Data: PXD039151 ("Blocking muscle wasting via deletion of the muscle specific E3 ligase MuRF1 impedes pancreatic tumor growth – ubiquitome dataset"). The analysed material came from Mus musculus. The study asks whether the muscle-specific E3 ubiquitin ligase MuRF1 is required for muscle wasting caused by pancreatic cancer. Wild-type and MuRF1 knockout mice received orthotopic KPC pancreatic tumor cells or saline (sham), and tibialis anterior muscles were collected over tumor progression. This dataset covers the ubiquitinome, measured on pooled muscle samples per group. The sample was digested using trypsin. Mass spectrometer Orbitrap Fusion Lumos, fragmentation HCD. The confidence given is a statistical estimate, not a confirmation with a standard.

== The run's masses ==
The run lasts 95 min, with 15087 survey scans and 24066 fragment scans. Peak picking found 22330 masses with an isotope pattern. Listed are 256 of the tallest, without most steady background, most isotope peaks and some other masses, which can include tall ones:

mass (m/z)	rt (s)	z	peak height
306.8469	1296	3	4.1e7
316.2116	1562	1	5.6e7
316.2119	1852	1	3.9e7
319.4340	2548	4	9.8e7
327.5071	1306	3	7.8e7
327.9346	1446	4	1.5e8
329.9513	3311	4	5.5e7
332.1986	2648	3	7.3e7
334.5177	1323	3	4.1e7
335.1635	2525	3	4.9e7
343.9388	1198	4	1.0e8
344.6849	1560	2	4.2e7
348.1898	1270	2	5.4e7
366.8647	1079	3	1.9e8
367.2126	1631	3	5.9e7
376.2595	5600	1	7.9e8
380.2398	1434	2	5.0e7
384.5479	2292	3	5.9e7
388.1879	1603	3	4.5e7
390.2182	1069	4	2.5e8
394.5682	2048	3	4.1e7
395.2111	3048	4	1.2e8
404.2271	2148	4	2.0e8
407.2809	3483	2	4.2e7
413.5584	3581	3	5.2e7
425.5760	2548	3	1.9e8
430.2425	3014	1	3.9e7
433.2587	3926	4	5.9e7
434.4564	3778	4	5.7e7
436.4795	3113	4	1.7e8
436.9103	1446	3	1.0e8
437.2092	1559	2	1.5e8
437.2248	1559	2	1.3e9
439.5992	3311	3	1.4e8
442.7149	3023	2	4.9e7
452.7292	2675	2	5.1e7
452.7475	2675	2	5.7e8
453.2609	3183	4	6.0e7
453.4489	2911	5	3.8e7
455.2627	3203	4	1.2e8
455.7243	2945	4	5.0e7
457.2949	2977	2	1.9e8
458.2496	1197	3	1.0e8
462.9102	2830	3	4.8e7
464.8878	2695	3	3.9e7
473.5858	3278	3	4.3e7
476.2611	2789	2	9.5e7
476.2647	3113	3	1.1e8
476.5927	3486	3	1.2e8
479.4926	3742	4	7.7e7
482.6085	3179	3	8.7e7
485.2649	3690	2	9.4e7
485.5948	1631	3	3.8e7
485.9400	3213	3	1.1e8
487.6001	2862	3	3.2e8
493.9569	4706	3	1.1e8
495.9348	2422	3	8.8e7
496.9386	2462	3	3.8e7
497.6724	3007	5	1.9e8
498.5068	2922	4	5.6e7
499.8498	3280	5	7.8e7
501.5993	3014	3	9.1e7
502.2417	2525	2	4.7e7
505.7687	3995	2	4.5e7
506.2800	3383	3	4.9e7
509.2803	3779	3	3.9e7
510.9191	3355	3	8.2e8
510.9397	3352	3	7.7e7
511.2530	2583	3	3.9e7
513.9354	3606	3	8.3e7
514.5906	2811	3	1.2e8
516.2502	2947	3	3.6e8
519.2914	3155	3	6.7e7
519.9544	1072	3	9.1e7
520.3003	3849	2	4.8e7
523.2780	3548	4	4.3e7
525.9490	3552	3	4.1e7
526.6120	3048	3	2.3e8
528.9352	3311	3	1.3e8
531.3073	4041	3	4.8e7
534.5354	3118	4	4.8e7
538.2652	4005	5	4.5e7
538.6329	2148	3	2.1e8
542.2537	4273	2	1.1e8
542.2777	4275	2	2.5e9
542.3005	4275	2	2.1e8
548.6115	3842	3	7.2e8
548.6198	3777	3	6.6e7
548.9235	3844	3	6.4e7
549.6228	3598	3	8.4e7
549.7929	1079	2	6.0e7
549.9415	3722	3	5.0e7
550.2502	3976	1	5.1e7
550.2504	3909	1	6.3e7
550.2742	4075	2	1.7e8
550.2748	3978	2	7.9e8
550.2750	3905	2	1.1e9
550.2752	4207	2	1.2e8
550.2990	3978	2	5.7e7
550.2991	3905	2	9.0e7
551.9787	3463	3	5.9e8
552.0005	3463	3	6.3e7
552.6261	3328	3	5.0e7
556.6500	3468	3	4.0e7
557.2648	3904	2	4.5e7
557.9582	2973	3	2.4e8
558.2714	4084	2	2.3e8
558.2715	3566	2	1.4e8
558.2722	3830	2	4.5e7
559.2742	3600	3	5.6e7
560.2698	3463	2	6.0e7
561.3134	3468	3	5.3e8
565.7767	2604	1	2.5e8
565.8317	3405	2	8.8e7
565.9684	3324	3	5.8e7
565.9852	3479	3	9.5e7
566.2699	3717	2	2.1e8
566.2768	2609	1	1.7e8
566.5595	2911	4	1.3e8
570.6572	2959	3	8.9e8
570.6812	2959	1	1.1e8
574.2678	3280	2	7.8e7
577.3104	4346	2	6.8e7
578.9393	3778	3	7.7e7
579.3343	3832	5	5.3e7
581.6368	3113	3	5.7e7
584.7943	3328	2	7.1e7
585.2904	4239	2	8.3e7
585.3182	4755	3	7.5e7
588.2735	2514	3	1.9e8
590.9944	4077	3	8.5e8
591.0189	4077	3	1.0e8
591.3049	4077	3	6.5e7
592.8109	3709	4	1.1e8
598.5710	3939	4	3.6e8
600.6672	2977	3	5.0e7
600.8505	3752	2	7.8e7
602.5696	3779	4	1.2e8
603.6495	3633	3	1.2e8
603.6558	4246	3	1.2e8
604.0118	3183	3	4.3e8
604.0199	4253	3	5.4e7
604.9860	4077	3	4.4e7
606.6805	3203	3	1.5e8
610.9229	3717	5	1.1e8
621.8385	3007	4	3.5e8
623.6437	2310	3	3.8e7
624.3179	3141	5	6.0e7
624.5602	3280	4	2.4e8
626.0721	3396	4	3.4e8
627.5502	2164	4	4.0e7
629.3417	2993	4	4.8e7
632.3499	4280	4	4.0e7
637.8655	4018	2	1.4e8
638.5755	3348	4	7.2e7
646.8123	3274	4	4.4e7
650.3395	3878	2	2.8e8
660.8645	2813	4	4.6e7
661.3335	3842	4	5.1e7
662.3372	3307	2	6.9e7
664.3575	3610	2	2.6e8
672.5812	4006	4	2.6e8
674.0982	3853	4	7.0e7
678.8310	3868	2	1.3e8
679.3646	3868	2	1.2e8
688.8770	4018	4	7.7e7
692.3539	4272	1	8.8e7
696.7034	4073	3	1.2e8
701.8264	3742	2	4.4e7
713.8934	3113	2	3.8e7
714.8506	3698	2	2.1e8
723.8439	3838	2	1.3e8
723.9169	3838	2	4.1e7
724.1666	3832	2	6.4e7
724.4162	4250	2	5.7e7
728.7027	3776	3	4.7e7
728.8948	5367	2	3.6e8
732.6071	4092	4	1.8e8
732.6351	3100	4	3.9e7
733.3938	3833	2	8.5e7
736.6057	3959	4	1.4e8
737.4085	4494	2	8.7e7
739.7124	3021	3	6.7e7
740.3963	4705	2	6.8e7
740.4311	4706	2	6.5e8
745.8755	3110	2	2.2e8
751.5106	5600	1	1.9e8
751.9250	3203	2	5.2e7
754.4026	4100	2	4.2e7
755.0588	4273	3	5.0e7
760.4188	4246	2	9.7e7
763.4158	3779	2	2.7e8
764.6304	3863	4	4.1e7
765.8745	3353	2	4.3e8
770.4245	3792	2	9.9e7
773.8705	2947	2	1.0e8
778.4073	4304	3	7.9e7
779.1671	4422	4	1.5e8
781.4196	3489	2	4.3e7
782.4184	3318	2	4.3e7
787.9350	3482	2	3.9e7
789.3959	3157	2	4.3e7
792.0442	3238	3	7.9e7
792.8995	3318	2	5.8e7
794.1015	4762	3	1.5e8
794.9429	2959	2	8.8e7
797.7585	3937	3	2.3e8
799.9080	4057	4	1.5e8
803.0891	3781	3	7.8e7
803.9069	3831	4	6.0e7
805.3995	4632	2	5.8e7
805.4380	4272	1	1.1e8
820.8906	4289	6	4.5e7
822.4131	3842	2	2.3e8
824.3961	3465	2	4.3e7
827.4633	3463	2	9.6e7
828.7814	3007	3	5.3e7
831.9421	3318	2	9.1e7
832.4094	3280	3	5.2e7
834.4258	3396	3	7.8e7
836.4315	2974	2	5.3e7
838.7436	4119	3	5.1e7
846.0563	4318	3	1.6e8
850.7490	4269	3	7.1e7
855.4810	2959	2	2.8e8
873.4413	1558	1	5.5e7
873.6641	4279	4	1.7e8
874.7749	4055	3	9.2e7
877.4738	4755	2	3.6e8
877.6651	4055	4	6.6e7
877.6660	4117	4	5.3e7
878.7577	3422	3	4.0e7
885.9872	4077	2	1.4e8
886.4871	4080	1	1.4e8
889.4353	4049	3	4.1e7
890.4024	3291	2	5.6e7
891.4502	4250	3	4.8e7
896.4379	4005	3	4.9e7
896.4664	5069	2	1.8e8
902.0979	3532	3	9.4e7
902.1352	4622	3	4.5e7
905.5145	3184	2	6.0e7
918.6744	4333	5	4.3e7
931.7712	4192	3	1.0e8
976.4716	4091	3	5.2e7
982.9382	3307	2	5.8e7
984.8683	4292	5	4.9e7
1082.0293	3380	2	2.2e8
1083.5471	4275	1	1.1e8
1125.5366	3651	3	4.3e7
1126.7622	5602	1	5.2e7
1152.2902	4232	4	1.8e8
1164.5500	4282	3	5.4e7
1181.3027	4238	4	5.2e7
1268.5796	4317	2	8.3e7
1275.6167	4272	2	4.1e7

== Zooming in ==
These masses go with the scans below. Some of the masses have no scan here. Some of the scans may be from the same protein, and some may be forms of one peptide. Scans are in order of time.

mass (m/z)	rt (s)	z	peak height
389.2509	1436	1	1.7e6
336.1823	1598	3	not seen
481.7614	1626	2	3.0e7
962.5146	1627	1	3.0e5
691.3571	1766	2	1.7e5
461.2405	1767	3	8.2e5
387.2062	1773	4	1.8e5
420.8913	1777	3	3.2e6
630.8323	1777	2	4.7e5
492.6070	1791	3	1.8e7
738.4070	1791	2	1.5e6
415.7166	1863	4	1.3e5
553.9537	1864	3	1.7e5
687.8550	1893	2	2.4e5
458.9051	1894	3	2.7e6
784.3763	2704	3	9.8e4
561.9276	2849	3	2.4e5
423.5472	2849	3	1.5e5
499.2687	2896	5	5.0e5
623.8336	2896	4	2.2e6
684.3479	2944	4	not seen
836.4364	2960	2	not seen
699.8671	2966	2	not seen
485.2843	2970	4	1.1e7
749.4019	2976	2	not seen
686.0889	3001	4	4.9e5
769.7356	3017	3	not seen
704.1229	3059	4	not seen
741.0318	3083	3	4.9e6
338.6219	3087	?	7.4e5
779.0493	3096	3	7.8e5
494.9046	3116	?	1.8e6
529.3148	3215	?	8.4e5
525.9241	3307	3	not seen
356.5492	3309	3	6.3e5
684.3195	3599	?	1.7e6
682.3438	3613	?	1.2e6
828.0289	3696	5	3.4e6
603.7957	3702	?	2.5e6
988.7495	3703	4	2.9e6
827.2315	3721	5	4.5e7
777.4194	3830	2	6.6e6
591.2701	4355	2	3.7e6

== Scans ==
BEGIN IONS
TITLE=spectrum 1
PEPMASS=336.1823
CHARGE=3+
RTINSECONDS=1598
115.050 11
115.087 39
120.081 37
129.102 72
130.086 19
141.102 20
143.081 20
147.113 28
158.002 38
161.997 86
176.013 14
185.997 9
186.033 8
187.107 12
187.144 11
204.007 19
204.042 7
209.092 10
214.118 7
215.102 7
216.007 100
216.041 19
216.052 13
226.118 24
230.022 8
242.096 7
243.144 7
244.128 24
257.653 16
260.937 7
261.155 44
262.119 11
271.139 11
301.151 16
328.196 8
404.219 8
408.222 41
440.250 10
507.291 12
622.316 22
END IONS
Putative peptide: AAK[+114.0429]DVFNK
Posterior probability: 0.99
Source protein: Non-selective voltage-gated ion channel VDAC3 (Vdac3, Q60931)
Interpreted peaks: a2 115.09, F immonium 120.08, y1-H2O 129.10, y1-NH3 130.09, b2 143.08, y1 147.11, y2-H2O 243.14, y2-NH3 244.13, y2 261.16, y3 408.22, y4 507.29, y5 622.32

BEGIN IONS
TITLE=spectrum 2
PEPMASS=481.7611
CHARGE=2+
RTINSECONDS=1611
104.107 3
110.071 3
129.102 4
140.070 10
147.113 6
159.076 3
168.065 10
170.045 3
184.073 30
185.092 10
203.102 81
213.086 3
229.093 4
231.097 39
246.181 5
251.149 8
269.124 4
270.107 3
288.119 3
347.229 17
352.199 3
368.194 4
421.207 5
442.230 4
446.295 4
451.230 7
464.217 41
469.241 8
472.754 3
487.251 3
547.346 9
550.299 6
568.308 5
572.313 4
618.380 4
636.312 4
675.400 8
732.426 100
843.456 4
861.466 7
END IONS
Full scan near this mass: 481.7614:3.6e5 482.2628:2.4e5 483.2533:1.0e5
Putative peptide: TEGGATVTVK
Posterior probability: 0.99
Source protein: Myosin-4 (Myh4, Q5SX39)
Interpreted peaks: y1-H2O 129.10, y1 147.11, a2 203.10, b2-H2O 213.09, b2 231.10, y2 246.18, b3-H2O 270.11, b3 288.12, y3 347.23, y4 446.30, precursor-H2O++ 472.75, y5 547.35, y6 618.38, y7 675.40, y8 732.43, y9-H2O 843.46, y9 861.47

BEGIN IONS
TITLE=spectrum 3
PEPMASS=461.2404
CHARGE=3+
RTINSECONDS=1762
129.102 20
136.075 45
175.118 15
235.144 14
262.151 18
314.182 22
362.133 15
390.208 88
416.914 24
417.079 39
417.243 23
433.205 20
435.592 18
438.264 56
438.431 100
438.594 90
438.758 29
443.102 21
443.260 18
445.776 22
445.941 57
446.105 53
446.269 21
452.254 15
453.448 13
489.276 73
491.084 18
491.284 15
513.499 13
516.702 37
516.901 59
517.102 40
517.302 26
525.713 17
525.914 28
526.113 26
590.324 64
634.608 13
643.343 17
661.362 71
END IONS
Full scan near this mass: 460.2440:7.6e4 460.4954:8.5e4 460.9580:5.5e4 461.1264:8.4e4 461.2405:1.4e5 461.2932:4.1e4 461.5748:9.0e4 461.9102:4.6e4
Putative peptide: ESYVK[+114.0429]ATVQSR
Posterior probability: 0.99
Source protein: Myosin-4 (Myh4, Q5SX39)
Interpreted peaks: Y immonium 136.08, y1 175.12, y2 262.15, b3-H2O 362.13, y3 390.21, y7++ 452.25, y4 489.28, y5 590.32, y6 661.36

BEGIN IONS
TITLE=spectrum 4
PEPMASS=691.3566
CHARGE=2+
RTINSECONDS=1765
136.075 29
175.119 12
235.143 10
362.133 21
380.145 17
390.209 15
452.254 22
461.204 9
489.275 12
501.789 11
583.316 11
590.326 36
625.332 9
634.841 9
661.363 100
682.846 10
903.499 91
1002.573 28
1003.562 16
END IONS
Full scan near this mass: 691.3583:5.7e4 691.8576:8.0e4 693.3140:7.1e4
The same neutral mass as scan 3, at another charge and at about the same time. Shared peaks include scan 3's y1, y3, y4, y5, y6 and y7++.
Putative peptide: ESYVK[+114.0429]ATVQSR
Posterior probability: 0.99
Source protein: Myosin-4 (Myh4, Q5SX39)
Interpreted peaks: Y immonium 136.08, y1 175.12, b3-H2O 362.13, b3 380.15, y3 390.21, y7++ 452.25, b4-H2O 461.20, y4 489.28, y8++ 501.79, y9++ 583.32, y5 590.33, y6 661.36, precursor-NH3++ 682.85, y7 903.50, y8 1002.57

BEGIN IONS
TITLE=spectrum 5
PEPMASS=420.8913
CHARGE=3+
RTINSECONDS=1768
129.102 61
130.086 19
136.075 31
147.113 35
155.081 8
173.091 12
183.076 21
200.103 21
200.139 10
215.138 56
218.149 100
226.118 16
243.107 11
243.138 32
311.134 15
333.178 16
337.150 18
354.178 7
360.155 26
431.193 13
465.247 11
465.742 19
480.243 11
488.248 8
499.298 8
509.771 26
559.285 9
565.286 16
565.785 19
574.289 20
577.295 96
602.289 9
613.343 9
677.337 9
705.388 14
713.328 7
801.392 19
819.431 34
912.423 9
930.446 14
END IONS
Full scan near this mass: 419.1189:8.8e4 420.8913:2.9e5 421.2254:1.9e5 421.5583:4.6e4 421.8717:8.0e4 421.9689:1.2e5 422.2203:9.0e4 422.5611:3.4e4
Putative peptide: IEAQNKPFDAK
Posterior probability: 0.99
Source protein: Myosin-4 (Myh4, Q5SX39) (or a close relative)
Interpreted peaks: y1-H2O 129.10, y1-NH3 130.09, y1 147.11, AQ internal 200.10, y2-H2O 200.14, a2 215.14, y2 218.15, QN internal 243.11, b2 243.14, y3 333.18, PFD internal 360.16, PFDA internal 431.19, y8-H2O++ 465.25, y8-NH3++ 465.74, y4 480.24, KPFD internal 488.25, y9++ 509.77, y5-H2O 559.29, y10-H2O++ 565.29, y10-NH3++ 565.79, y10++ 574.29, y5 577.30, y6 705.39, y7 819.43

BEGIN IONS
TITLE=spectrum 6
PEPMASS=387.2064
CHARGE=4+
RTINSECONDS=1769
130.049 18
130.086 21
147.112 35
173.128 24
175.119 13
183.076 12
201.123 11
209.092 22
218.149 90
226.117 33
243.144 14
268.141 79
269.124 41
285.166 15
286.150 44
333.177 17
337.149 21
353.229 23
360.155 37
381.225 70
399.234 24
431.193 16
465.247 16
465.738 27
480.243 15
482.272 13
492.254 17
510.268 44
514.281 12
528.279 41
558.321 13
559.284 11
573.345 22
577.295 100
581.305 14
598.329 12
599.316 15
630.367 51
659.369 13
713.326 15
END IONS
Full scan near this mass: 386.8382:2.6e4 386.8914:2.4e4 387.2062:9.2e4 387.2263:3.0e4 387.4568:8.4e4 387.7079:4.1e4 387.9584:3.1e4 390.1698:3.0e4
Relative to scan 5, the neutral mass is about 285.14 Da heavier. The peaks in common include scan 5's y1, y2, y3, y4 and y5. Shifted by that mass: that scan's b2 to 528.28 (b4 here).
Putative peptide: ERIEAQNKPFDAK
Posterior probability: 0.99
Source protein: Myosin-4 (Myh4, Q5SX39) (or a close relative)
Interpreted peaks: y1-NH3 130.09, y1 147.11, y2-NH3 201.12, y2 218.15, NK internal 243.14, b2-H2O 268.14, b2-NH3 269.12, b2 286.15, y3 333.18, PFD internal 360.16, b3-H2O 381.23, b3 399.23, PFDA internal 431.19, y8-H2O++ 465.25, y8-NH3++ 465.74, y4 480.24, b4-H2O 510.27, b4 528.28, y5-H2O 559.28, y5 577.30, b5-H2O 581.31, b5 599.32

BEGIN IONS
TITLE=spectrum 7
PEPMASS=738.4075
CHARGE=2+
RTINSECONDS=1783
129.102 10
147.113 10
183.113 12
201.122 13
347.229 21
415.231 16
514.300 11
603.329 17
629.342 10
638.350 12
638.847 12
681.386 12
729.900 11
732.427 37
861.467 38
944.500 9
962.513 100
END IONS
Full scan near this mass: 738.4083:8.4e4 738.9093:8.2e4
Relative to scan 2, the neutral mass is about 513.29 Da heavier. The peaks in common include that scan's y1, y3, y8 and y9.
Putative peptide: VTAK[+114.0429]TEGGATVTVK
Posterior probability: 0.90
Source protein: Myosin-4 (Myh4, Q5SX39)
Interpreted peaks: y1-H2O 129.10, y1 147.11, b2-H2O 183.11, b2 201.12, y3 347.23, TAK[+114.0429] internal 415.23, b4 514.30, y12-H2O++ 629.34, y12++ 638.35, y12++ isotope 638.85, precursor-NH3++ 729.90, y8 732.43, y9 861.47, y10-H2O 944.50, y10 962.51

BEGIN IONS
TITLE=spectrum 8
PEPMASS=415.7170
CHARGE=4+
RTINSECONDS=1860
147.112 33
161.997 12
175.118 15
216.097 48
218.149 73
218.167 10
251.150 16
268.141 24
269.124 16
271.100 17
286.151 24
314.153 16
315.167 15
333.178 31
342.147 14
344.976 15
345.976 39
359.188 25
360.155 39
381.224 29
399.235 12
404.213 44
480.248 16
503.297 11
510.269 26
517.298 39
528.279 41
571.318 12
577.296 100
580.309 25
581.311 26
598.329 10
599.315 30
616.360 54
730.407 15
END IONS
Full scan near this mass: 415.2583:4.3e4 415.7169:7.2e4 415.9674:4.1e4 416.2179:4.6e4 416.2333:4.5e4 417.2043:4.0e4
Against scan 6, the neutral mass is about 114.04 Da heavier. The peaks in common include that scan's b3, b4, b5, y1, y2, y3, y4 and y5.
Putative peptide: ERIEAQNK[+114.0429]PFDAK
Posterior probability: 0.99
Source protein: Myosin-4 (Myh4, Q5SX39) (or a close relative)
Interpreted peaks: y1 147.11, y2 218.15, b2-H2O 268.14, b2-NH3 269.12, b2 286.15, y3-H2O 315.17, y3 333.18, PFD internal 360.16, b3-H2O 381.22, b3 399.24, y4 480.25, b4-H2O 510.27, b4 528.28, a5 571.32, y5 577.30, b5-H2O 581.31, b5 599.32

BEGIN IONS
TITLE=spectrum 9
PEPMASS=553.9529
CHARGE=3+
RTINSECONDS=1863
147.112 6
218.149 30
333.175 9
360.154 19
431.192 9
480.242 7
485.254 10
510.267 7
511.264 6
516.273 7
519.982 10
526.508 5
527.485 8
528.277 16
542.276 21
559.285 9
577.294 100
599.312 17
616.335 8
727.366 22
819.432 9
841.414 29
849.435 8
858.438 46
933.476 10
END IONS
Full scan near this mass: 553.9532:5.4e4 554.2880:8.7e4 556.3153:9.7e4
Same neutral mass as scan 8, at another charge and at about the same time. Shared peaks include scan 8's b4, b5, y1, y2, y3, y4 and y5.
Putative peptide: ERIEAQNK[+114.0429]PFDAK
Posterior probability: 0.99
Source protein: Myosin-4 (Myh4, Q5SX39) (or a close relative)
Interpreted peaks: y1 147.11, y2 218.15, y3 333.18, PFD internal 360.15, PFDA internal 431.19, y4 480.24, b4-H2O 510.27, b4 528.28, b8++ 542.28, y5-H2O 559.29, y5 577.29, b5 599.31, b6 727.37, y6 819.43, b7 841.41, y7 933.48

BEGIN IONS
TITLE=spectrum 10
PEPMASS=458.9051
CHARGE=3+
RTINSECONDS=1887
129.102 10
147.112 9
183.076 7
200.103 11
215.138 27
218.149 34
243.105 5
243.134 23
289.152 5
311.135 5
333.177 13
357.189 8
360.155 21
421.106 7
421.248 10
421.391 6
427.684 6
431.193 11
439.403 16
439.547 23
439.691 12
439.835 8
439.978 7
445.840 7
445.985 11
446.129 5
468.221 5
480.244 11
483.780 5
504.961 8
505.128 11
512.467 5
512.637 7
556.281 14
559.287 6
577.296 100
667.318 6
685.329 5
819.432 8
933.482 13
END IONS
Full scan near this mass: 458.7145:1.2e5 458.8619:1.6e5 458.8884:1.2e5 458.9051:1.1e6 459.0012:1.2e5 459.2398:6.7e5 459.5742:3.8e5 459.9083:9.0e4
Compared with scan 5, the neutral mass is about 114.04 Da heavier. Shared peaks include that scan's b2, y1, y2, y3, y4 and y5. Moved by the same mass: that scan's y6 to 819.43, y7 to 933.48.
Putative peptide: IEAQNK[+114.0429]PFDAK
Posterior probability: 0.99
Source protein: Myosin-4 (Myh4, Q5SX39) (or a close relative)
Interpreted peaks: y1-H2O 129.10, y1 147.11, AQ internal 200.10, a2 215.14, y2 218.15, b2 243.13, y5++ 289.15, y3 333.18, NK[+114.0429] internal 357.19, PFD internal 360.16, PFDA internal 431.19, y4 480.24, AQNK[+114.0429] internal 556.28, y5-H2O 559.29, y5 577.30, y6 819.43, y7 933.48

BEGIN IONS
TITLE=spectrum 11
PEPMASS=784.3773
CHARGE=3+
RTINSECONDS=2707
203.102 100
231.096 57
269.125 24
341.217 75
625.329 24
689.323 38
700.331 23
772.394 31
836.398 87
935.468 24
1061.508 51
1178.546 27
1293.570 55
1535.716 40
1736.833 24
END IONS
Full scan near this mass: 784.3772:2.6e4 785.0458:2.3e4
Putative peptide: TEGGATVTVK[+114.0429]DDQVFSM[+15.9949]NPPK
Posterior probability: 0.90
Source protein: Myosin-4 (Myh4, Q5SX39)
Interpreted peaks: a2 203.10, b2 231.10, y3 341.22, y6-CH4SO 625.33, y6 689.32, b13-NH3++ 700.33, y7-CH4SO 772.39, y7 836.40, y8 935.47, y10 1178.55, y11 1293.57, y12 1535.72

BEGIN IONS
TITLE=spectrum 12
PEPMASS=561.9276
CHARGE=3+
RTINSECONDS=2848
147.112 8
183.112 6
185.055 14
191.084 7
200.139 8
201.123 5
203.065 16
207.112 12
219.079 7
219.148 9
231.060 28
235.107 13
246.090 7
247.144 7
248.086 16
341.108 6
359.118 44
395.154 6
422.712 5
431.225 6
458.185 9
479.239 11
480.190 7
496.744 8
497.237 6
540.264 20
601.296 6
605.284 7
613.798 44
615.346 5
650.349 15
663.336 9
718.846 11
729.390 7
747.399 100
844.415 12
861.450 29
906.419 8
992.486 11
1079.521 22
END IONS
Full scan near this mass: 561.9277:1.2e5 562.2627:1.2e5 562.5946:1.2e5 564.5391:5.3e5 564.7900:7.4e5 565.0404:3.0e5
Putative peptide: DDQVFSMNPPKYDK
Posterior probability: 0.99
Source protein: Myosin-4 (Myh4, Q5SX39)
Interpreted peaks: y1 147.11, SM-CO internal 191.08, a2 203.07, FS-CO internal 207.11, SM internal 219.08, VF-CO internal 219.15, b2 231.06, FS internal 235.11, MN internal 246.09, VF internal 247.14, b3-H2O 341.11, b3 359.12, y7-NH3++ 422.71, y7++ 431.23, b4 458.19, FSMN internal 480.19, y8++ 496.74, y9++ 540.26, PPKYD internal 601.30, y10-NH3++ 605.28, y10++ 613.80, y5 650.35, y11++ 663.34, y12-NH3++ 718.85, y6-H2O 729.39, y6 747.40, y7-NH3 844.42, y7 861.45, y8 992.49, y9 1079.52

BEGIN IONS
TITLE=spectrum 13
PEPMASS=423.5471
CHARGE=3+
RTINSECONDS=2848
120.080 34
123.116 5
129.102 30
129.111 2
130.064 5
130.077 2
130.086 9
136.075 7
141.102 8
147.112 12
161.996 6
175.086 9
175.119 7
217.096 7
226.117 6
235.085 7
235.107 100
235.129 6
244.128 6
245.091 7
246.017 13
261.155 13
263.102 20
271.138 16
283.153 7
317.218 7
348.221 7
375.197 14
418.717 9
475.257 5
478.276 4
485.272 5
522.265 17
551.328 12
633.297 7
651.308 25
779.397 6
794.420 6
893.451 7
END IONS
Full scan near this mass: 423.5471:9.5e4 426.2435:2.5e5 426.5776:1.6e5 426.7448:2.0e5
Putative peptide: DFLK[+114.0429]EFNNK
Posterior probability: 0.99
Source protein: Tyrosine-protein kinase JAK1 (Jak1, P52332)
Interpreted peaks: F immonium 120.08, y1-H2O 129.10, y1-NH3 130.09, y1 147.11, a2 235.11, y2-NH3 244.13, b2-H2O 245.09, y2 261.16, b2 263.10, y3 375.20, LK[+114.0429]E internal 485.27, y4 522.27, y5-H2O 633.30, y5 651.31, y6 893.45

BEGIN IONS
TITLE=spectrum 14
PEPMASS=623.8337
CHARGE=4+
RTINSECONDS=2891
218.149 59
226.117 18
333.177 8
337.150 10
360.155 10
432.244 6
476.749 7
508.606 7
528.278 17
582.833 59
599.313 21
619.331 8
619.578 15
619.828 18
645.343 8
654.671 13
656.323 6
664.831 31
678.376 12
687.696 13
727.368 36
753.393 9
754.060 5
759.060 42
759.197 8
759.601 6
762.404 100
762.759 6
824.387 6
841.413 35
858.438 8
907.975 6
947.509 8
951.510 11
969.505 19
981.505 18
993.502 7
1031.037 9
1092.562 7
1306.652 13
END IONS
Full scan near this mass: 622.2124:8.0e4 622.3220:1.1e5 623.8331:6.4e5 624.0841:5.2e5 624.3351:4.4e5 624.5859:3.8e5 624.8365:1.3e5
Compared with scan 6, this peptide measures about 946.51 Da heavier. Recurring here: scan 6's b4, b5, y2 and y3.
Putative peptide: ERIEAQNKPFDAK[+14.0157]SSVFVVDAK
Posterior probability: 0.85
Source protein: Myosin-4 (Myh4, Q5SX39) (or a close relative)
Interpreted peaks: y2 218.15, y3 333.18, PFD internal 360.16, y4 432.24, b8-NH3++ 476.75, y14+++ 508.61, b4 528.28, y11++ 582.83, b5 599.31, precursor-H2O++++ 619.33, precursor-NH3++++ 619.58, precursor-NH3++++ isotope 619.83, b17+++ 654.67, b11-NH3++ 656.32, b11++ 664.83, y6 678.38, b18+++ 687.70, b6 727.37, y14-H2O++ 753.39, b20+++ 759.06, y14++ 762.40, b7-NH3 824.39, b7 841.41, b15++ 858.44, b16++ 907.98, y17++ 947.51, y9 951.51, b8 969.51, b17++ 981.51, b18++ 1031.04

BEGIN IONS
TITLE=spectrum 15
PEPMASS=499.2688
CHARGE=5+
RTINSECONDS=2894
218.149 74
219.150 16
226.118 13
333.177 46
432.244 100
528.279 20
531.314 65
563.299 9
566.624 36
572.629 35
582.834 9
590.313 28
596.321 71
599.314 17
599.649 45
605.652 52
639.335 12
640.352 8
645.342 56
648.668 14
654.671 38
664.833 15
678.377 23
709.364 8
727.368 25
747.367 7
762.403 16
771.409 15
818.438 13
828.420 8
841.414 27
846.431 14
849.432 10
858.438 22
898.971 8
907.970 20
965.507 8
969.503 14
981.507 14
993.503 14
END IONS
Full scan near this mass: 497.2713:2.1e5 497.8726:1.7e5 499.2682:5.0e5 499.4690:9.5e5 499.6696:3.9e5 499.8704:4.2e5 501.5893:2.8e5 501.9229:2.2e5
The same neutral mass as scan 14, at another charge and at about the same time. Shared peaks include scan 14's b17++, b17+++, y2, y3, y4, y6, y11++ and y14++.
Putative peptide: ERIEAQNKPFDAK[+14.0157]SSVFVVDAK
Posterior probability: 0.85
Source protein: Myosin-4 (Myh4, Q5SX39) (or a close relative)
Interpreted peaks: y2 218.15, y3 333.18, y4 432.24, b4 528.28, y5 531.31, b15+++ 572.63, y11++ 582.83, b5 599.31, b16+++ 605.65, y12++ 640.35, b17+++ 654.67, b11++ 664.83, y6 678.38, b6-H2O 709.36, b6 727.37, y14++ 762.40, b13++ 771.41, b7 841.41, b15-H2O++ 849.43, b15++ 858.44, b16-H2O++ 898.97, b16++ 907.97, b8 969.50, b17++ 981.51

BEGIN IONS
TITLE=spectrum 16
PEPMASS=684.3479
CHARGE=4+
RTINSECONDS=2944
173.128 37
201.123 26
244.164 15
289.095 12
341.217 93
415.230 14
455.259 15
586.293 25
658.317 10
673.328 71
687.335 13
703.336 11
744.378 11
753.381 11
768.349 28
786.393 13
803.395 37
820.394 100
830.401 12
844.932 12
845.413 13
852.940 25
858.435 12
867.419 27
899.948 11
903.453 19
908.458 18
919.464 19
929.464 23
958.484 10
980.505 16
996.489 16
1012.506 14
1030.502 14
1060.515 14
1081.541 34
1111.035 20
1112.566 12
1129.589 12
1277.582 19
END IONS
Putative peptide: VTAK[+114.0429]TEGGATVTVKDDQVFSMNPPK
Posterior probability: 0.99
Source protein: Myosin-4 (Myh4, Q5SX39)
Interpreted peaks: a2 173.13, b2 201.12, y2 244.16, y3 341.22, TAK[+114.0429] internal 415.23, y4 455.26, y5 586.29, y6 673.33, y12++ 703.34, b6 744.38, y14++ 803.40, y7 820.39, y23+++ 845.41, y15++ 852.94, b8 858.44, b17-NH3++ 899.95, y16++ 903.45, b17++ 908.46, y8 919.46, b9 929.46, y18-H2O++ 958.48, b10-H2O 1012.51, b10 1030.50, y20++ 1060.52, y21++ 1111.04, b11-NH3 1112.57, b11 1129.59, y11 1277.58

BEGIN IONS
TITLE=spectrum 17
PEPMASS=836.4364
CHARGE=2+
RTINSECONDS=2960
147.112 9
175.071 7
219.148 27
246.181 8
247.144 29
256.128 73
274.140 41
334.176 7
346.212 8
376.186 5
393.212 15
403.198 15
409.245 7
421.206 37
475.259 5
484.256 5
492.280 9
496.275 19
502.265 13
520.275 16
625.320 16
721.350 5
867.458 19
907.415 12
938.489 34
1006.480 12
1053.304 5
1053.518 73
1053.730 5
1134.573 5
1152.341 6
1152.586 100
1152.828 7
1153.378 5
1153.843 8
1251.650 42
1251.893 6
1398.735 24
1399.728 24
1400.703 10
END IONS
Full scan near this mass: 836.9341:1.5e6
Putative peptide: SSVFVVDAK[+114.0429]ESYVK
Posterior probability: 0.99
Source protein: Myosin-4 (Myh4, Q5SX39)
Interpreted peaks: y1 147.11, b2 175.07, VF-CO internal 219.15, y2 246.18, VF internal 247.14, b3-H2O 256.13, b3 274.14, SVF internal 334.18, VFV internal 346.21, a4 393.21, b4-H2O 403.20, y3 409.25, b4 421.21, a5 492.28, y4 496.28, b5-H2O 502.27, b5 520.28, y5 625.32, y6 867.46, y7 938.49, y8 1053.52, y9-H2O 1134.57, y9 1152.59, y10 1251.65, y11 1398.74, y11 isotope 1399.73

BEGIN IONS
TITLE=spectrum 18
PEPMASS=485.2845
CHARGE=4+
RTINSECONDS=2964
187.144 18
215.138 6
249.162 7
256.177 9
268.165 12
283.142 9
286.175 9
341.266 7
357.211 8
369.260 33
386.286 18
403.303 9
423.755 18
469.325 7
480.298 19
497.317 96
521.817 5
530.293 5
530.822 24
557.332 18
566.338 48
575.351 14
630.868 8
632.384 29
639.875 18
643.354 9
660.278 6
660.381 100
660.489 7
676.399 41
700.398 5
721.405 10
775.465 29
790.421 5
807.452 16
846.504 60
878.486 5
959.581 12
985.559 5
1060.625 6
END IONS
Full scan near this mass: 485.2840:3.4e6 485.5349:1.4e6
Putative peptide: RVIQYFATIAVTGDKKK
Posterior probability: 0.99
Source protein: Myosin-4 (Myh4, Q5SX39) (or a close relative)
Interpreted peaks: TI-CO internal 187.14, TI internal 215.14, b4++ 249.16, b2 256.18, ATI-H2O internal 268.17, ATI internal 286.18, a3 341.27, ATIA internal 357.21, b3 369.26, y3 403.30, y8++ 423.76, a4 469.33, y9++ 480.30, b4 497.32, y10-H2O++ 521.82, y10++ 530.82, y11++ 566.34, y5 575.35, y12-H2O++ 630.87, a5 632.38, y12++ 639.88, b5-NH3 643.35, b5 660.38, y6 676.40, y13++ 721.41, y7 775.47, b6-NH3 790.42, b6 807.45, y8 846.50, b7 878.49, y9 959.58, y10 1060.63

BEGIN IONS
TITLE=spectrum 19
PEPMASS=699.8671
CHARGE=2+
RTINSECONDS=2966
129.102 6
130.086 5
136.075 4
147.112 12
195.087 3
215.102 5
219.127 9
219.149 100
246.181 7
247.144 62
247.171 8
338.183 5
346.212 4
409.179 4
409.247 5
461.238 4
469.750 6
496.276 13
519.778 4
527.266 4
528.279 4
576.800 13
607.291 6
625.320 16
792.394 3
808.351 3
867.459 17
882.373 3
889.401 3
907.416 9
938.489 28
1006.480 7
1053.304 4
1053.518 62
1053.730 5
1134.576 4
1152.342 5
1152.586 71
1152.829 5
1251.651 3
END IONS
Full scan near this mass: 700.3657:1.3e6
Against scan 17, the neutral mass is about 273.14 Da lighter. The peaks in common include scan 17's y3, y4, y5, y6, y7, y8, y9 and y10. Shifted by that mass: scan 17's b5 to 247.14 (b2 here).
Putative peptide: FVVDAK[+114.0429]ESYVK
Posterior probability: 0.99
Source protein: Myosin-4 (Myh4, Q5SX39)
Interpreted peaks: y1-H2O 129.10, y1-NH3 130.09, Y immonium 136.08, y1 147.11, VD internal 215.10, a2 219.15, y2 246.18, b2 247.14, b3 346.21, y3 409.25, b4 461.24, y7++ 469.75, y4 496.28, y8++ 527.27, VDAK[+114.0429] internal 528.28, y9++ 576.80, y5 625.32, y6 867.46, y7 938.49, y8 1053.52, y9-H2O 1134.58, y9 1152.59, y10 1251.65

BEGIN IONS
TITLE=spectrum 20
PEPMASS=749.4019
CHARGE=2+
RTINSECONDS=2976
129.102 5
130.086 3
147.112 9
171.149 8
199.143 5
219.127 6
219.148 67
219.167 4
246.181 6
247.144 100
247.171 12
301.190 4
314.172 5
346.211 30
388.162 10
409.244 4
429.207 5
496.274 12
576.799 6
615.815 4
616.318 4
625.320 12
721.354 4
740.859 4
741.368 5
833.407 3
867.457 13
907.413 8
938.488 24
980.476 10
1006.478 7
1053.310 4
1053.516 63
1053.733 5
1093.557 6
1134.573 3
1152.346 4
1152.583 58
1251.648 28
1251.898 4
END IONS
Compared with scan 19, this peptide measures about 99.07 Da heavier. Shared peaks include that scan's y4, y5, y6, y7, y8, y9, y9++ and y10. Shifted by that mass: that scan's b2 to 346.21 (b3 here).
Putative peptide: VFVVDAK[+114.0429]ESYVK
Posterior probability: 0.99
Source protein: Myosin-4 (Myh4, Q5SX39)
Interpreted peaks: y1-H2O 129.10, y1-NH3 130.09, y1 147.11, VV-CO internal 171.15, VV internal 199.14, a2 219.15, y2 246.18, b2 247.14, VVD internal 314.17, b3 346.21, y3 409.24, DAK[+114.0429] internal 429.21, y4 496.27, y9++ 576.80, y5 625.32, y6 867.46, y7 938.49, y8 1053.52, y9-H2O 1134.57, y9 1152.58, y10 1251.65

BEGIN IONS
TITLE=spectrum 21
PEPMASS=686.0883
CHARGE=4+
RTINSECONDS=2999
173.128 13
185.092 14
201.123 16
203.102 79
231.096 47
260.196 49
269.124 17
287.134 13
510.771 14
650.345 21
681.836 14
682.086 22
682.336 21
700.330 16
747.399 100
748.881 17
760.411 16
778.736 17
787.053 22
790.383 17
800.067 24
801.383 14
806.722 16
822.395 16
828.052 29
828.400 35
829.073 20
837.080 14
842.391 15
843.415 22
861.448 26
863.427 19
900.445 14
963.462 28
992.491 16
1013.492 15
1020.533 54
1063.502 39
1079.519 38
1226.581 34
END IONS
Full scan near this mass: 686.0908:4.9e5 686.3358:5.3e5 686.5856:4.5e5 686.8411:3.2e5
Against scan 12, the neutral mass is about 1057.56 Da heavier. Recurring here: scan 12's y5, y6, y7, y8 and y9.
Putative peptide: TEGGATVTVK[+114.0429]DDQVFSMNPPKYDK
Posterior probability: 0.90
Source protein: Myosin-4 (Myh4, Q5SX39)
Interpreted peaks: TV-CO internal 173.13, TV internal 201.12, a2 203.10, b2 231.10, GGAT internal 287.13, y5 650.35, precursor-NH3++++ 681.84, precursor-NH3++++ isotope 682.09, precursor-NH3++++ 2nd isotope 682.34, b13-NH3++ 700.33, y6 747.40, y14++ 842.39, y7 861.45, y15++ 963.46, y8 992.49, y17++ 1063.50, y9 1079.52, y10 1226.58

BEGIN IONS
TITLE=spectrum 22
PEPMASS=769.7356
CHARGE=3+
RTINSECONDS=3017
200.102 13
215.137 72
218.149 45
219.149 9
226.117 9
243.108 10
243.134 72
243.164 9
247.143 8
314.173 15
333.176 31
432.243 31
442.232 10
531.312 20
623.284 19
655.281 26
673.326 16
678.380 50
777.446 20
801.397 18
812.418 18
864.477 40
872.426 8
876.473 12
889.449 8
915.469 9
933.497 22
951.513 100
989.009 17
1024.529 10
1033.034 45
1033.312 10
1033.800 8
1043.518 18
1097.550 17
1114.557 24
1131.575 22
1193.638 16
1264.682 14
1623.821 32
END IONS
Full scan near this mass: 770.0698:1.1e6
Compared with scan 10, this peptide measures about 932.49 Da heavier. Recurring here: that scan's b2, y2 and y3.
Putative peptide: IEAQNKPFDAK[+114.0429]SSVFVVDAK
Posterior probability: 0.99
Source protein: Myosin-4 (Myh4, Q5SX39) (or a close relative)
Interpreted peaks: AQ internal 200.10, a2 215.14, y2 218.15, VF-CO internal 219.15, QN internal 243.11, b2 243.13, VF internal 247.14, b3 314.17, y3 333.18, y4 432.24, b4 442.23, y5 531.31, PFDAK[+114.0429] internal 673.33, y6 678.38, y7 777.45, y14++ 812.42, y8 864.48, y15++ 876.47, y16++ 933.50, y9 951.51, y17-NH3++ 989.01, y18-NH3++ 1024.53, y18++ 1033.03, b9 1043.52, y19++ 1097.55, b10 1114.56, y10 1193.64, y11 1264.68, y14 1623.82

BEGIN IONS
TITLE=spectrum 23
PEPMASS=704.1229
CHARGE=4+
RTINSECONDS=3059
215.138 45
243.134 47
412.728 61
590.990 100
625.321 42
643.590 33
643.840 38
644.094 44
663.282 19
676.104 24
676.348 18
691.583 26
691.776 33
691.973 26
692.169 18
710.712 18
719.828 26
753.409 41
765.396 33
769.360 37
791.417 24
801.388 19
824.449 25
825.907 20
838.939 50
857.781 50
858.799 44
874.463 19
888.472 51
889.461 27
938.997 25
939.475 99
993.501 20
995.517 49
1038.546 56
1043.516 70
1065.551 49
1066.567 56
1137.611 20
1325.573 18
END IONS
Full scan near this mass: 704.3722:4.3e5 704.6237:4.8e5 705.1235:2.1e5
Putative peptide: IEAQNKPFDAK[+14.0157]SSVFVVDAKESYVK
Posterior probability: 0.35
Source protein: Myosin-4 (Myh4, Q5SX39), if the peptide is right
Interpreted peaks: a2 215.14, b2 243.13, y7++ 412.73, y16+++ 590.99, y5 625.32, y23++++ 643.59, y23++++ isotope 643.84, y23++++ 2nd isotope 644.09, y19+++ 710.71, y6 753.41, b14++ 765.40, y21+++ 791.42, y7 824.45, b15++ 838.94, y23+++ 857.78, b16++ 888.47, y8 939.48, b18++ 995.52, y9 1038.55, b9 1043.52, y19++ 1065.55, y10 1137.61

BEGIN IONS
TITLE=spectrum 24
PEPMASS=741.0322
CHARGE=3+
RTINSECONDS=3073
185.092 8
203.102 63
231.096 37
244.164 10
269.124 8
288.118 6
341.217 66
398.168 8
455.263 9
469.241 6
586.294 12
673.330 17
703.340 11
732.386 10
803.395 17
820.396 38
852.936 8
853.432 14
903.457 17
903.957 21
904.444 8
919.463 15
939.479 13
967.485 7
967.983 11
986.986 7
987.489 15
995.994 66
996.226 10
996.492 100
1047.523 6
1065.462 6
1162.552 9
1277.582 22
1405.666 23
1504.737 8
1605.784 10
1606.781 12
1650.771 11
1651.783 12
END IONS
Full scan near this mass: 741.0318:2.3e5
Compared with scan 2, the neutral mass is about 1258.57 Da heavier. Shared peaks include scan 2's b2 and b3. Shifted by that mass: that scan's y1 to 1405.67 (y12 here), y2 to 1504.74 (y13 here), y3 to 1605.78 (y14 here).
Putative peptide: TEGGATVTVKDDQVFSMNPPK
Posterior probability: 0.99
Source protein: Myosin-4 (Myh4, Q5SX39)
Interpreted peaks: a2 203.10, b2 231.10, y2 244.16, b3 288.12, y3 341.22, b5-H2O 398.17, y4 455.26, y5 586.29, y6 673.33, y12++ 703.34, y14++ 803.40, y7 820.40, y15++ 852.94, y15++ isotope 853.43, y16++ 903.46, y16++ isotope 903.96, y8 919.46, y18++ 967.49, y18++ isotope 967.98, y19-H2O++ 986.99, y19-NH3++ 987.49, y19++ 995.99, y19++ isotope 996.49, y9 1047.52, y10 1162.55, y11 1277.58, y12 1405.67, y13 1504.74, y14 1605.78, y14 isotope 1606.78

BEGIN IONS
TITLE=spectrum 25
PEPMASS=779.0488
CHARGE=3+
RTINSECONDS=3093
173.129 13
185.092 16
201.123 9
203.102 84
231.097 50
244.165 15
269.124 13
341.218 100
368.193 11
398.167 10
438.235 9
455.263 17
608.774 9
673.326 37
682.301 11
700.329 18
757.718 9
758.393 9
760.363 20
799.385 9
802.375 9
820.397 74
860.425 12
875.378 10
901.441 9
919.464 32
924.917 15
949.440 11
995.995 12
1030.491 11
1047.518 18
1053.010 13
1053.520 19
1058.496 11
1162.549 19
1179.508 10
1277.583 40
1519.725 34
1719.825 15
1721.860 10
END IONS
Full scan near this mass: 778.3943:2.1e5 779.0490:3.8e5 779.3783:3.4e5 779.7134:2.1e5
Relative to scan 11, the neutral mass is about 15.99 Da lighter. The peaks in common include that scan's b2 and y3. Moved by the same mass: that scan's y6 to 673.33, y7 to 820.40, y8 to 919.46, y10 to 1162.55, y11 to 1277.58.
Putative peptide: TEGGATVTVK[+114.0429]DDQVFSMNPPK
Posterior probability: 0.99
Source protein: Myosin-4 (Myh4, Q5SX39)
Interpreted peaks: TV-CO internal 173.13, TV internal 201.12, a2 203.10, b2 231.10, y2 244.17, y3 341.22, b5-H2O 398.17, y4-NH3 438.24, y4 455.26, y6 673.33, b13-NH3++ 700.33, y12++ 760.36, y7 820.40, y14++ 860.43, y15-NH3++ 901.44, y8 919.46, y17++ 996.00, y9-NH3 1030.49, y9 1047.52, y19++ 1053.01, y19++ isotope 1053.52, y10 1162.55, y11 1277.58, y12 1519.73, y14 1719.83

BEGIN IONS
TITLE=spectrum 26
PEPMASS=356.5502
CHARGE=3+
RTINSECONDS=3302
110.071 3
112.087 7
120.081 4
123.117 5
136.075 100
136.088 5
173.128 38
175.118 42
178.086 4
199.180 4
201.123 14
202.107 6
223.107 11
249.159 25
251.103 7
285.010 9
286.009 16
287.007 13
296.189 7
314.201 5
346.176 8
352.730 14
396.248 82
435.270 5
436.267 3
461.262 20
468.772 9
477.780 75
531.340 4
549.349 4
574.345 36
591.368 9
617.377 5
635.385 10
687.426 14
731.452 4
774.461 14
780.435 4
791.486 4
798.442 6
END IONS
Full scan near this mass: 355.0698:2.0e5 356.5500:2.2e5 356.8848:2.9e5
Putative peptide: LYSLLFRR
Posterior probability: 0.99
Source protein: Cytochrome b-c1 complex subunit 9 (Uqcr10, Q8R1I1)
Interpreted peaks: R-NH3 immonium 112.09, F immonium 120.08, Y immonium 136.08, SL-CO internal 173.13, y1 175.12, SL internal 201.12, YS-CO internal 223.11, a2 249.16, YS internal 251.10, y4++ 296.19, b3-H2O 346.18, y5++ 352.73, y6++ 396.25, y3-NH3 461.26, y7-H2O++ 468.77, y7++ 477.78, y4-NH3 574.35, y4 591.37, y5-NH3 687.43, y6-NH3 774.46, y6 791.49

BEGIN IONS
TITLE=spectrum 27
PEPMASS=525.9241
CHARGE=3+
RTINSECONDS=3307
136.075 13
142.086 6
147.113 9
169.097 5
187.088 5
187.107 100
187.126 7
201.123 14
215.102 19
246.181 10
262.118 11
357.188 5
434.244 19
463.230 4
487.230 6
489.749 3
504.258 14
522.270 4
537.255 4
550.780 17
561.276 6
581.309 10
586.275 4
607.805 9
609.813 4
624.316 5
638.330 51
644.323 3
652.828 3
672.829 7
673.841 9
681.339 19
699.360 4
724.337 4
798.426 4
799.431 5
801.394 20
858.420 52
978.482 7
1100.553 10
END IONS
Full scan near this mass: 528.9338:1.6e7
Putative peptide: DVFNK[+114.0429]GYGFGMVK
Posterior probability: 0.99
Source protein: Non-selective voltage-gated ion channel VDAC3 (Vdac3, Q60931)
Interpreted peaks: Y immonium 136.08, y1 147.11, a2 187.11, b2 215.10, y2 246.18, FN internal 262.12, NK[+114.0429] internal 357.19, y4 434.24, K[+114.0429]GY internal 463.23, FNK[+114.0429] internal 504.26, y9++ 550.78, FNK[+114.0429]G internal 561.28, y5 581.31, y10++ 607.81, y6 638.33, y11-NH3++ 672.83, y11++ 681.34, y7 801.39, y8 858.42, y9 1100.55

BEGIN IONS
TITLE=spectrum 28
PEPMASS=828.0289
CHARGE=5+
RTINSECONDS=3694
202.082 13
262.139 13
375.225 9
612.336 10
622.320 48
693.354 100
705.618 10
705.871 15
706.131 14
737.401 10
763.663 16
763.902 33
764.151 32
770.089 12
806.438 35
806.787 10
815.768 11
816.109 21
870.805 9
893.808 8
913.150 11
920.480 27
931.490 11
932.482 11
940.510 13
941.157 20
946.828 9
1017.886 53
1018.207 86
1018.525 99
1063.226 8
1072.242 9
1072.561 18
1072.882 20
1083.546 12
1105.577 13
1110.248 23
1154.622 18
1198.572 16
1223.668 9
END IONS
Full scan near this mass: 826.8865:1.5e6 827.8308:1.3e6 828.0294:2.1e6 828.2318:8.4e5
Putative peptide: SNNFQKPKPTKGKAEAHFSLVHYAGTVDYNIAGW[+3.9949]LDK
Posterior probability: 0.40
Source protein: a variant or close relative of Myosin-4 (Myh4, Q5SX39), if the peptide is right
Interpreted peaks: b2 202.08, y2 262.14, y3 375.23, y5 622.32, y6 693.35, y7 806.44, y8 920.48, b17++ 932.48, b28+++ 1018.53, b29+++ 1072.88, y9 1083.55, y10 1198.57

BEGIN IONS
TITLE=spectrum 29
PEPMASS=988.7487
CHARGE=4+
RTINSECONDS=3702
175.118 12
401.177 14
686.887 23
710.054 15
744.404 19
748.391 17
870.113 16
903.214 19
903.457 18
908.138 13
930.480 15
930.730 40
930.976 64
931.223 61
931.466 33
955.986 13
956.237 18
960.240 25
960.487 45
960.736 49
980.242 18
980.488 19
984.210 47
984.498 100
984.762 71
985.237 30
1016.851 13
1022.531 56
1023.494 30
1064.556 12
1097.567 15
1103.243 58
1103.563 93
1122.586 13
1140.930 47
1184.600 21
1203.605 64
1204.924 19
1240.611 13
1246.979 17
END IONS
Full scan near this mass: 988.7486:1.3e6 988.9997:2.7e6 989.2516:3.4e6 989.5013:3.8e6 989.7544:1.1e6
Putative peptide: unassigned

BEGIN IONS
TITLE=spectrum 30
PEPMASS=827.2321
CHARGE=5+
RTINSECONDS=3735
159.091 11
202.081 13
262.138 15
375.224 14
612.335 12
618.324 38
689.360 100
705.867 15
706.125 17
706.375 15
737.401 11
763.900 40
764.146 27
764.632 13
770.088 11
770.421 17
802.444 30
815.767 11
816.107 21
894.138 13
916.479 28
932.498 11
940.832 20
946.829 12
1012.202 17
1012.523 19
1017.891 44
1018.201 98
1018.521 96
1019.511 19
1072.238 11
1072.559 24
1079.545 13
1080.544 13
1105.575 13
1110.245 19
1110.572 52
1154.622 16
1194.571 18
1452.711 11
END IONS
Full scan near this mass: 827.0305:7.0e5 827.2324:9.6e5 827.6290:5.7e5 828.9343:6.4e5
Putative peptide: SNNFQKPKPTKGKAEAHFSLVHYAGTVDYNIAGWLDK
Posterior probability: 0.90
Source protein: a variant or close relative of Myosin-4 (Myh4, Q5SX39)
Interpreted peaks: W immonium 159.09, b2 202.08, y2 262.14, y3 375.22, y5 618.32, y6 689.36, y7 802.44, y8 916.48, b17++ 932.50, b28+++ 1018.52, y9 1079.55, y9 isotope 1080.54, y10 1194.57

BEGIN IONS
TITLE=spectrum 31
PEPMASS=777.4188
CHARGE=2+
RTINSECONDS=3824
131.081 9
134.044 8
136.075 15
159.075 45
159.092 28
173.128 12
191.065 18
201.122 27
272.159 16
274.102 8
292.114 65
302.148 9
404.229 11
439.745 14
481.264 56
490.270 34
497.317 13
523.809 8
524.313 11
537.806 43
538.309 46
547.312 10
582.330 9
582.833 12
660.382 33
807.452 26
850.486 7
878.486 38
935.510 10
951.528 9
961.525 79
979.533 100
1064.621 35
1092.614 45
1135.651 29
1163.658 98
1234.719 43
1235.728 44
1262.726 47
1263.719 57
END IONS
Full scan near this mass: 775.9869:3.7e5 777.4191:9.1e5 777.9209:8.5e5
Relative to scan 18, this peptide measures about 384.29 Da lighter. Recurring here: scan 18's b4, b5, b6 and b7. Moved by the same mass: that scan's y5 to 191.07 (y2 here), y6 to 292.11 (y3 here).
Putative peptide: RVIQYFATIAVTGD
Posterior probability: 0.99
Source protein: Myosin-4 (Myh4, Q5SX39) (or a close relative)
Interpreted peaks: TG-CO internal 131.08, y1 134.04, Y immonium 136.08, TG internal 159.08, VT-CO internal 173.13, y2 191.07, VT internal 201.12, AVT internal 272.16, y3-H2O 274.10, y3 292.11, b7++ 439.75, b8-H2O++ 481.26, b8++ 490.27, b4 497.32, b9-H2O++ 537.81, b9-H2O++ isotope 538.31, b10++ 582.33, b10++ isotope 582.83, b5 660.38, b6 807.45, a7 850.49, b7 878.49, b8-H2O 961.53, b8 979.53, a9 1064.62, b9 1092.61, a10 1135.65, b10 1163.66, a11 1234.72, a11 isotope 1235.73, b11 1262.73, b11 isotope 1263.72

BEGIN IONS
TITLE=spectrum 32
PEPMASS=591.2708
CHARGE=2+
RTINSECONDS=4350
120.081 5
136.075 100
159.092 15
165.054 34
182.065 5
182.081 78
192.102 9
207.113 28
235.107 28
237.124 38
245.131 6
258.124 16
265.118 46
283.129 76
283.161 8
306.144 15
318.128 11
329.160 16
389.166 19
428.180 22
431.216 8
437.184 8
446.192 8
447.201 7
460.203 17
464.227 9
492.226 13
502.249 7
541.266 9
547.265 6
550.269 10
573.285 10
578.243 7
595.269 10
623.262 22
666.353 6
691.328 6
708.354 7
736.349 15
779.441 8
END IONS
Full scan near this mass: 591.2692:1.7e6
Putative peptide: YAAWMIYTY
Posterior probability: 0.99
Source protein: Myosin-4 (Myh4, Q5SX39) (or a close relative)
Interpreted peaks: Y immonium 136.08, W immonium 159.09, y1 182.08, a2 207.11, b2 235.11, MI internal 245.13, AW internal 258.12, y2-H2O 265.12, y2 283.13, b3 306.14, WM internal 318.13, AAW internal 329.16, AWM internal 389.17, y3-H2O 428.18, y3 446.19, AAWM internal 460.20, a4 464.23, b4 492.23, AWMI internal 502.25, y4-H2O 541.27, a5 595.27, b5 623.26, a6 708.35, b6 736.35

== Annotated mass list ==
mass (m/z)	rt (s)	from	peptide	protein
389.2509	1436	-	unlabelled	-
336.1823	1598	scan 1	AAK[+114.0429]DVFNK	Vdac3
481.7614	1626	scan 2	TEGGATVTVK	Myh4
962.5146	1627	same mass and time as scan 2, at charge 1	TEGGATVTVK	Myh4
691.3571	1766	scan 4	ESYVK[+114.0429]ATVQSR	Myh4
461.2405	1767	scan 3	ESYVK[+114.0429]ATVQSR	Myh4
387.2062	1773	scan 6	ERIEAQNKPFDAK	Myh4 (or a close relative)
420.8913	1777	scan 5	IEAQNKPFDAK	Myh4 (or a close relative)
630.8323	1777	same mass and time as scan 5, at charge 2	IEAQNKPFDAK	Myh4 (or a close relative)
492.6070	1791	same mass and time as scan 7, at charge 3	VTAK[+114.0429]TEGGATVTVK	Myh4
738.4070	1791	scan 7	VTAK[+114.0429]TEGGATVTVK	Myh4
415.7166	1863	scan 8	ERIEAQNK[+114.0429]PFDAK	Myh4 (or a close relative)
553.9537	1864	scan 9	ERIEAQNK[+114.0429]PFDAK	Myh4 (or a close relative)
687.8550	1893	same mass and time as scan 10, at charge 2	IEAQNK[+114.0429]PFDAK	Myh4 (or a close relative)
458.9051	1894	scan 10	IEAQNK[+114.0429]PFDAK	Myh4 (or a close relative)
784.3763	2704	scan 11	TEGGATVTVK[+114.0429]DDQVFSM[+15.9949]NPPK	Myh4
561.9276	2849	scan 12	DDQVFSMNPPKYDK	Myh4
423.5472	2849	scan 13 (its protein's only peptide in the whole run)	DFLK[+114.0429]EFNNK	Jak1 (rests on one peptide)
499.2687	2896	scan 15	ERIEAQNKPFDAK[+14.0157]SSVFVVDAK	Myh4 (or a close relative)
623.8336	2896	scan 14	ERIEAQNKPFDAK[+14.0157]SSVFVVDAK	Myh4 (or a close relative)
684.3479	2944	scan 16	VTAK[+114.0429]TEGGATVTVKDDQVFSMNPPK	Myh4
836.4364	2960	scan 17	SSVFVVDAK[+114.0429]ESYVK	Myh4
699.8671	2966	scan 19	FVVDAK[+114.0429]ESYVK	Myh4
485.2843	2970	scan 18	RVIQYFATIAVTGDKKK	Myh4 (or a close relative)
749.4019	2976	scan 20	VFVVDAK[+114.0429]ESYVK	Myh4
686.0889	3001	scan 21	TEGGATVTVK[+114.0429]DDQVFSMNPPKYDK	Myh4
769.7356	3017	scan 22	IEAQNKPFDAK[+114.0429]SSVFVVDAK	Myh4 (or a close relative)
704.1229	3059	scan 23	IEAQNKPFDAK[+14.0157]SSVFVVDAKESYVK (only a guess)	Myh4, if the peptide is right
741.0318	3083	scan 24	TEGGATVTVKDDQVFSMNPPK	Myh4
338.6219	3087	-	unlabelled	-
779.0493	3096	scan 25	TEGGATVTVK[+114.0429]DDQVFSMNPPK	Myh4
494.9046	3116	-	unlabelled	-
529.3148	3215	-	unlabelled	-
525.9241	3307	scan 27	DVFNK[+114.0429]GYGFGMVK	Vdac3
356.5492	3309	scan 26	LYSLLFRR	Uqcr10
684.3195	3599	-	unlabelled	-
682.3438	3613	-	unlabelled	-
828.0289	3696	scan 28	SNNFQKPKPTKGKAEAHFSLVHYAGTVDYNIAGW[+3.9949]LDK (only a guess)	a variant or close relative of Myh4, if the peptide is right
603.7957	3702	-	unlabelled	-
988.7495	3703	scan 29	unlabelled	-
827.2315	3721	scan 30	SNNFQKPKPTKGKAEAHFSLVHYAGTVDYNIAGWLDK	a variant or close relative of Myh4
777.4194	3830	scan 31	RVIQYFATIAVTGD	Myh4 (or a close relative)
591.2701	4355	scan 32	YAAWMIYTY	Myh4 (or a close relative)

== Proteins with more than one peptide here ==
- Scans 1 and 27: 2 peptides of Non-selective voltage-gated ion channel VDAC3 (Vdac3, Q60931). These scans cover residues 13-28 of its 283 residues.
- Scans 2, 3, 4, 5, 6, 7, 8, 9, 10, 11, 12, 14, 15, 16, 17, 18, 19, 20, 21, 22, 24, 25, 30, 31 and 32: 18 peptides of Myosin-4 (Myh4, Q5SX39) or of its close relatives. Scans 23 and 28 may belong here too.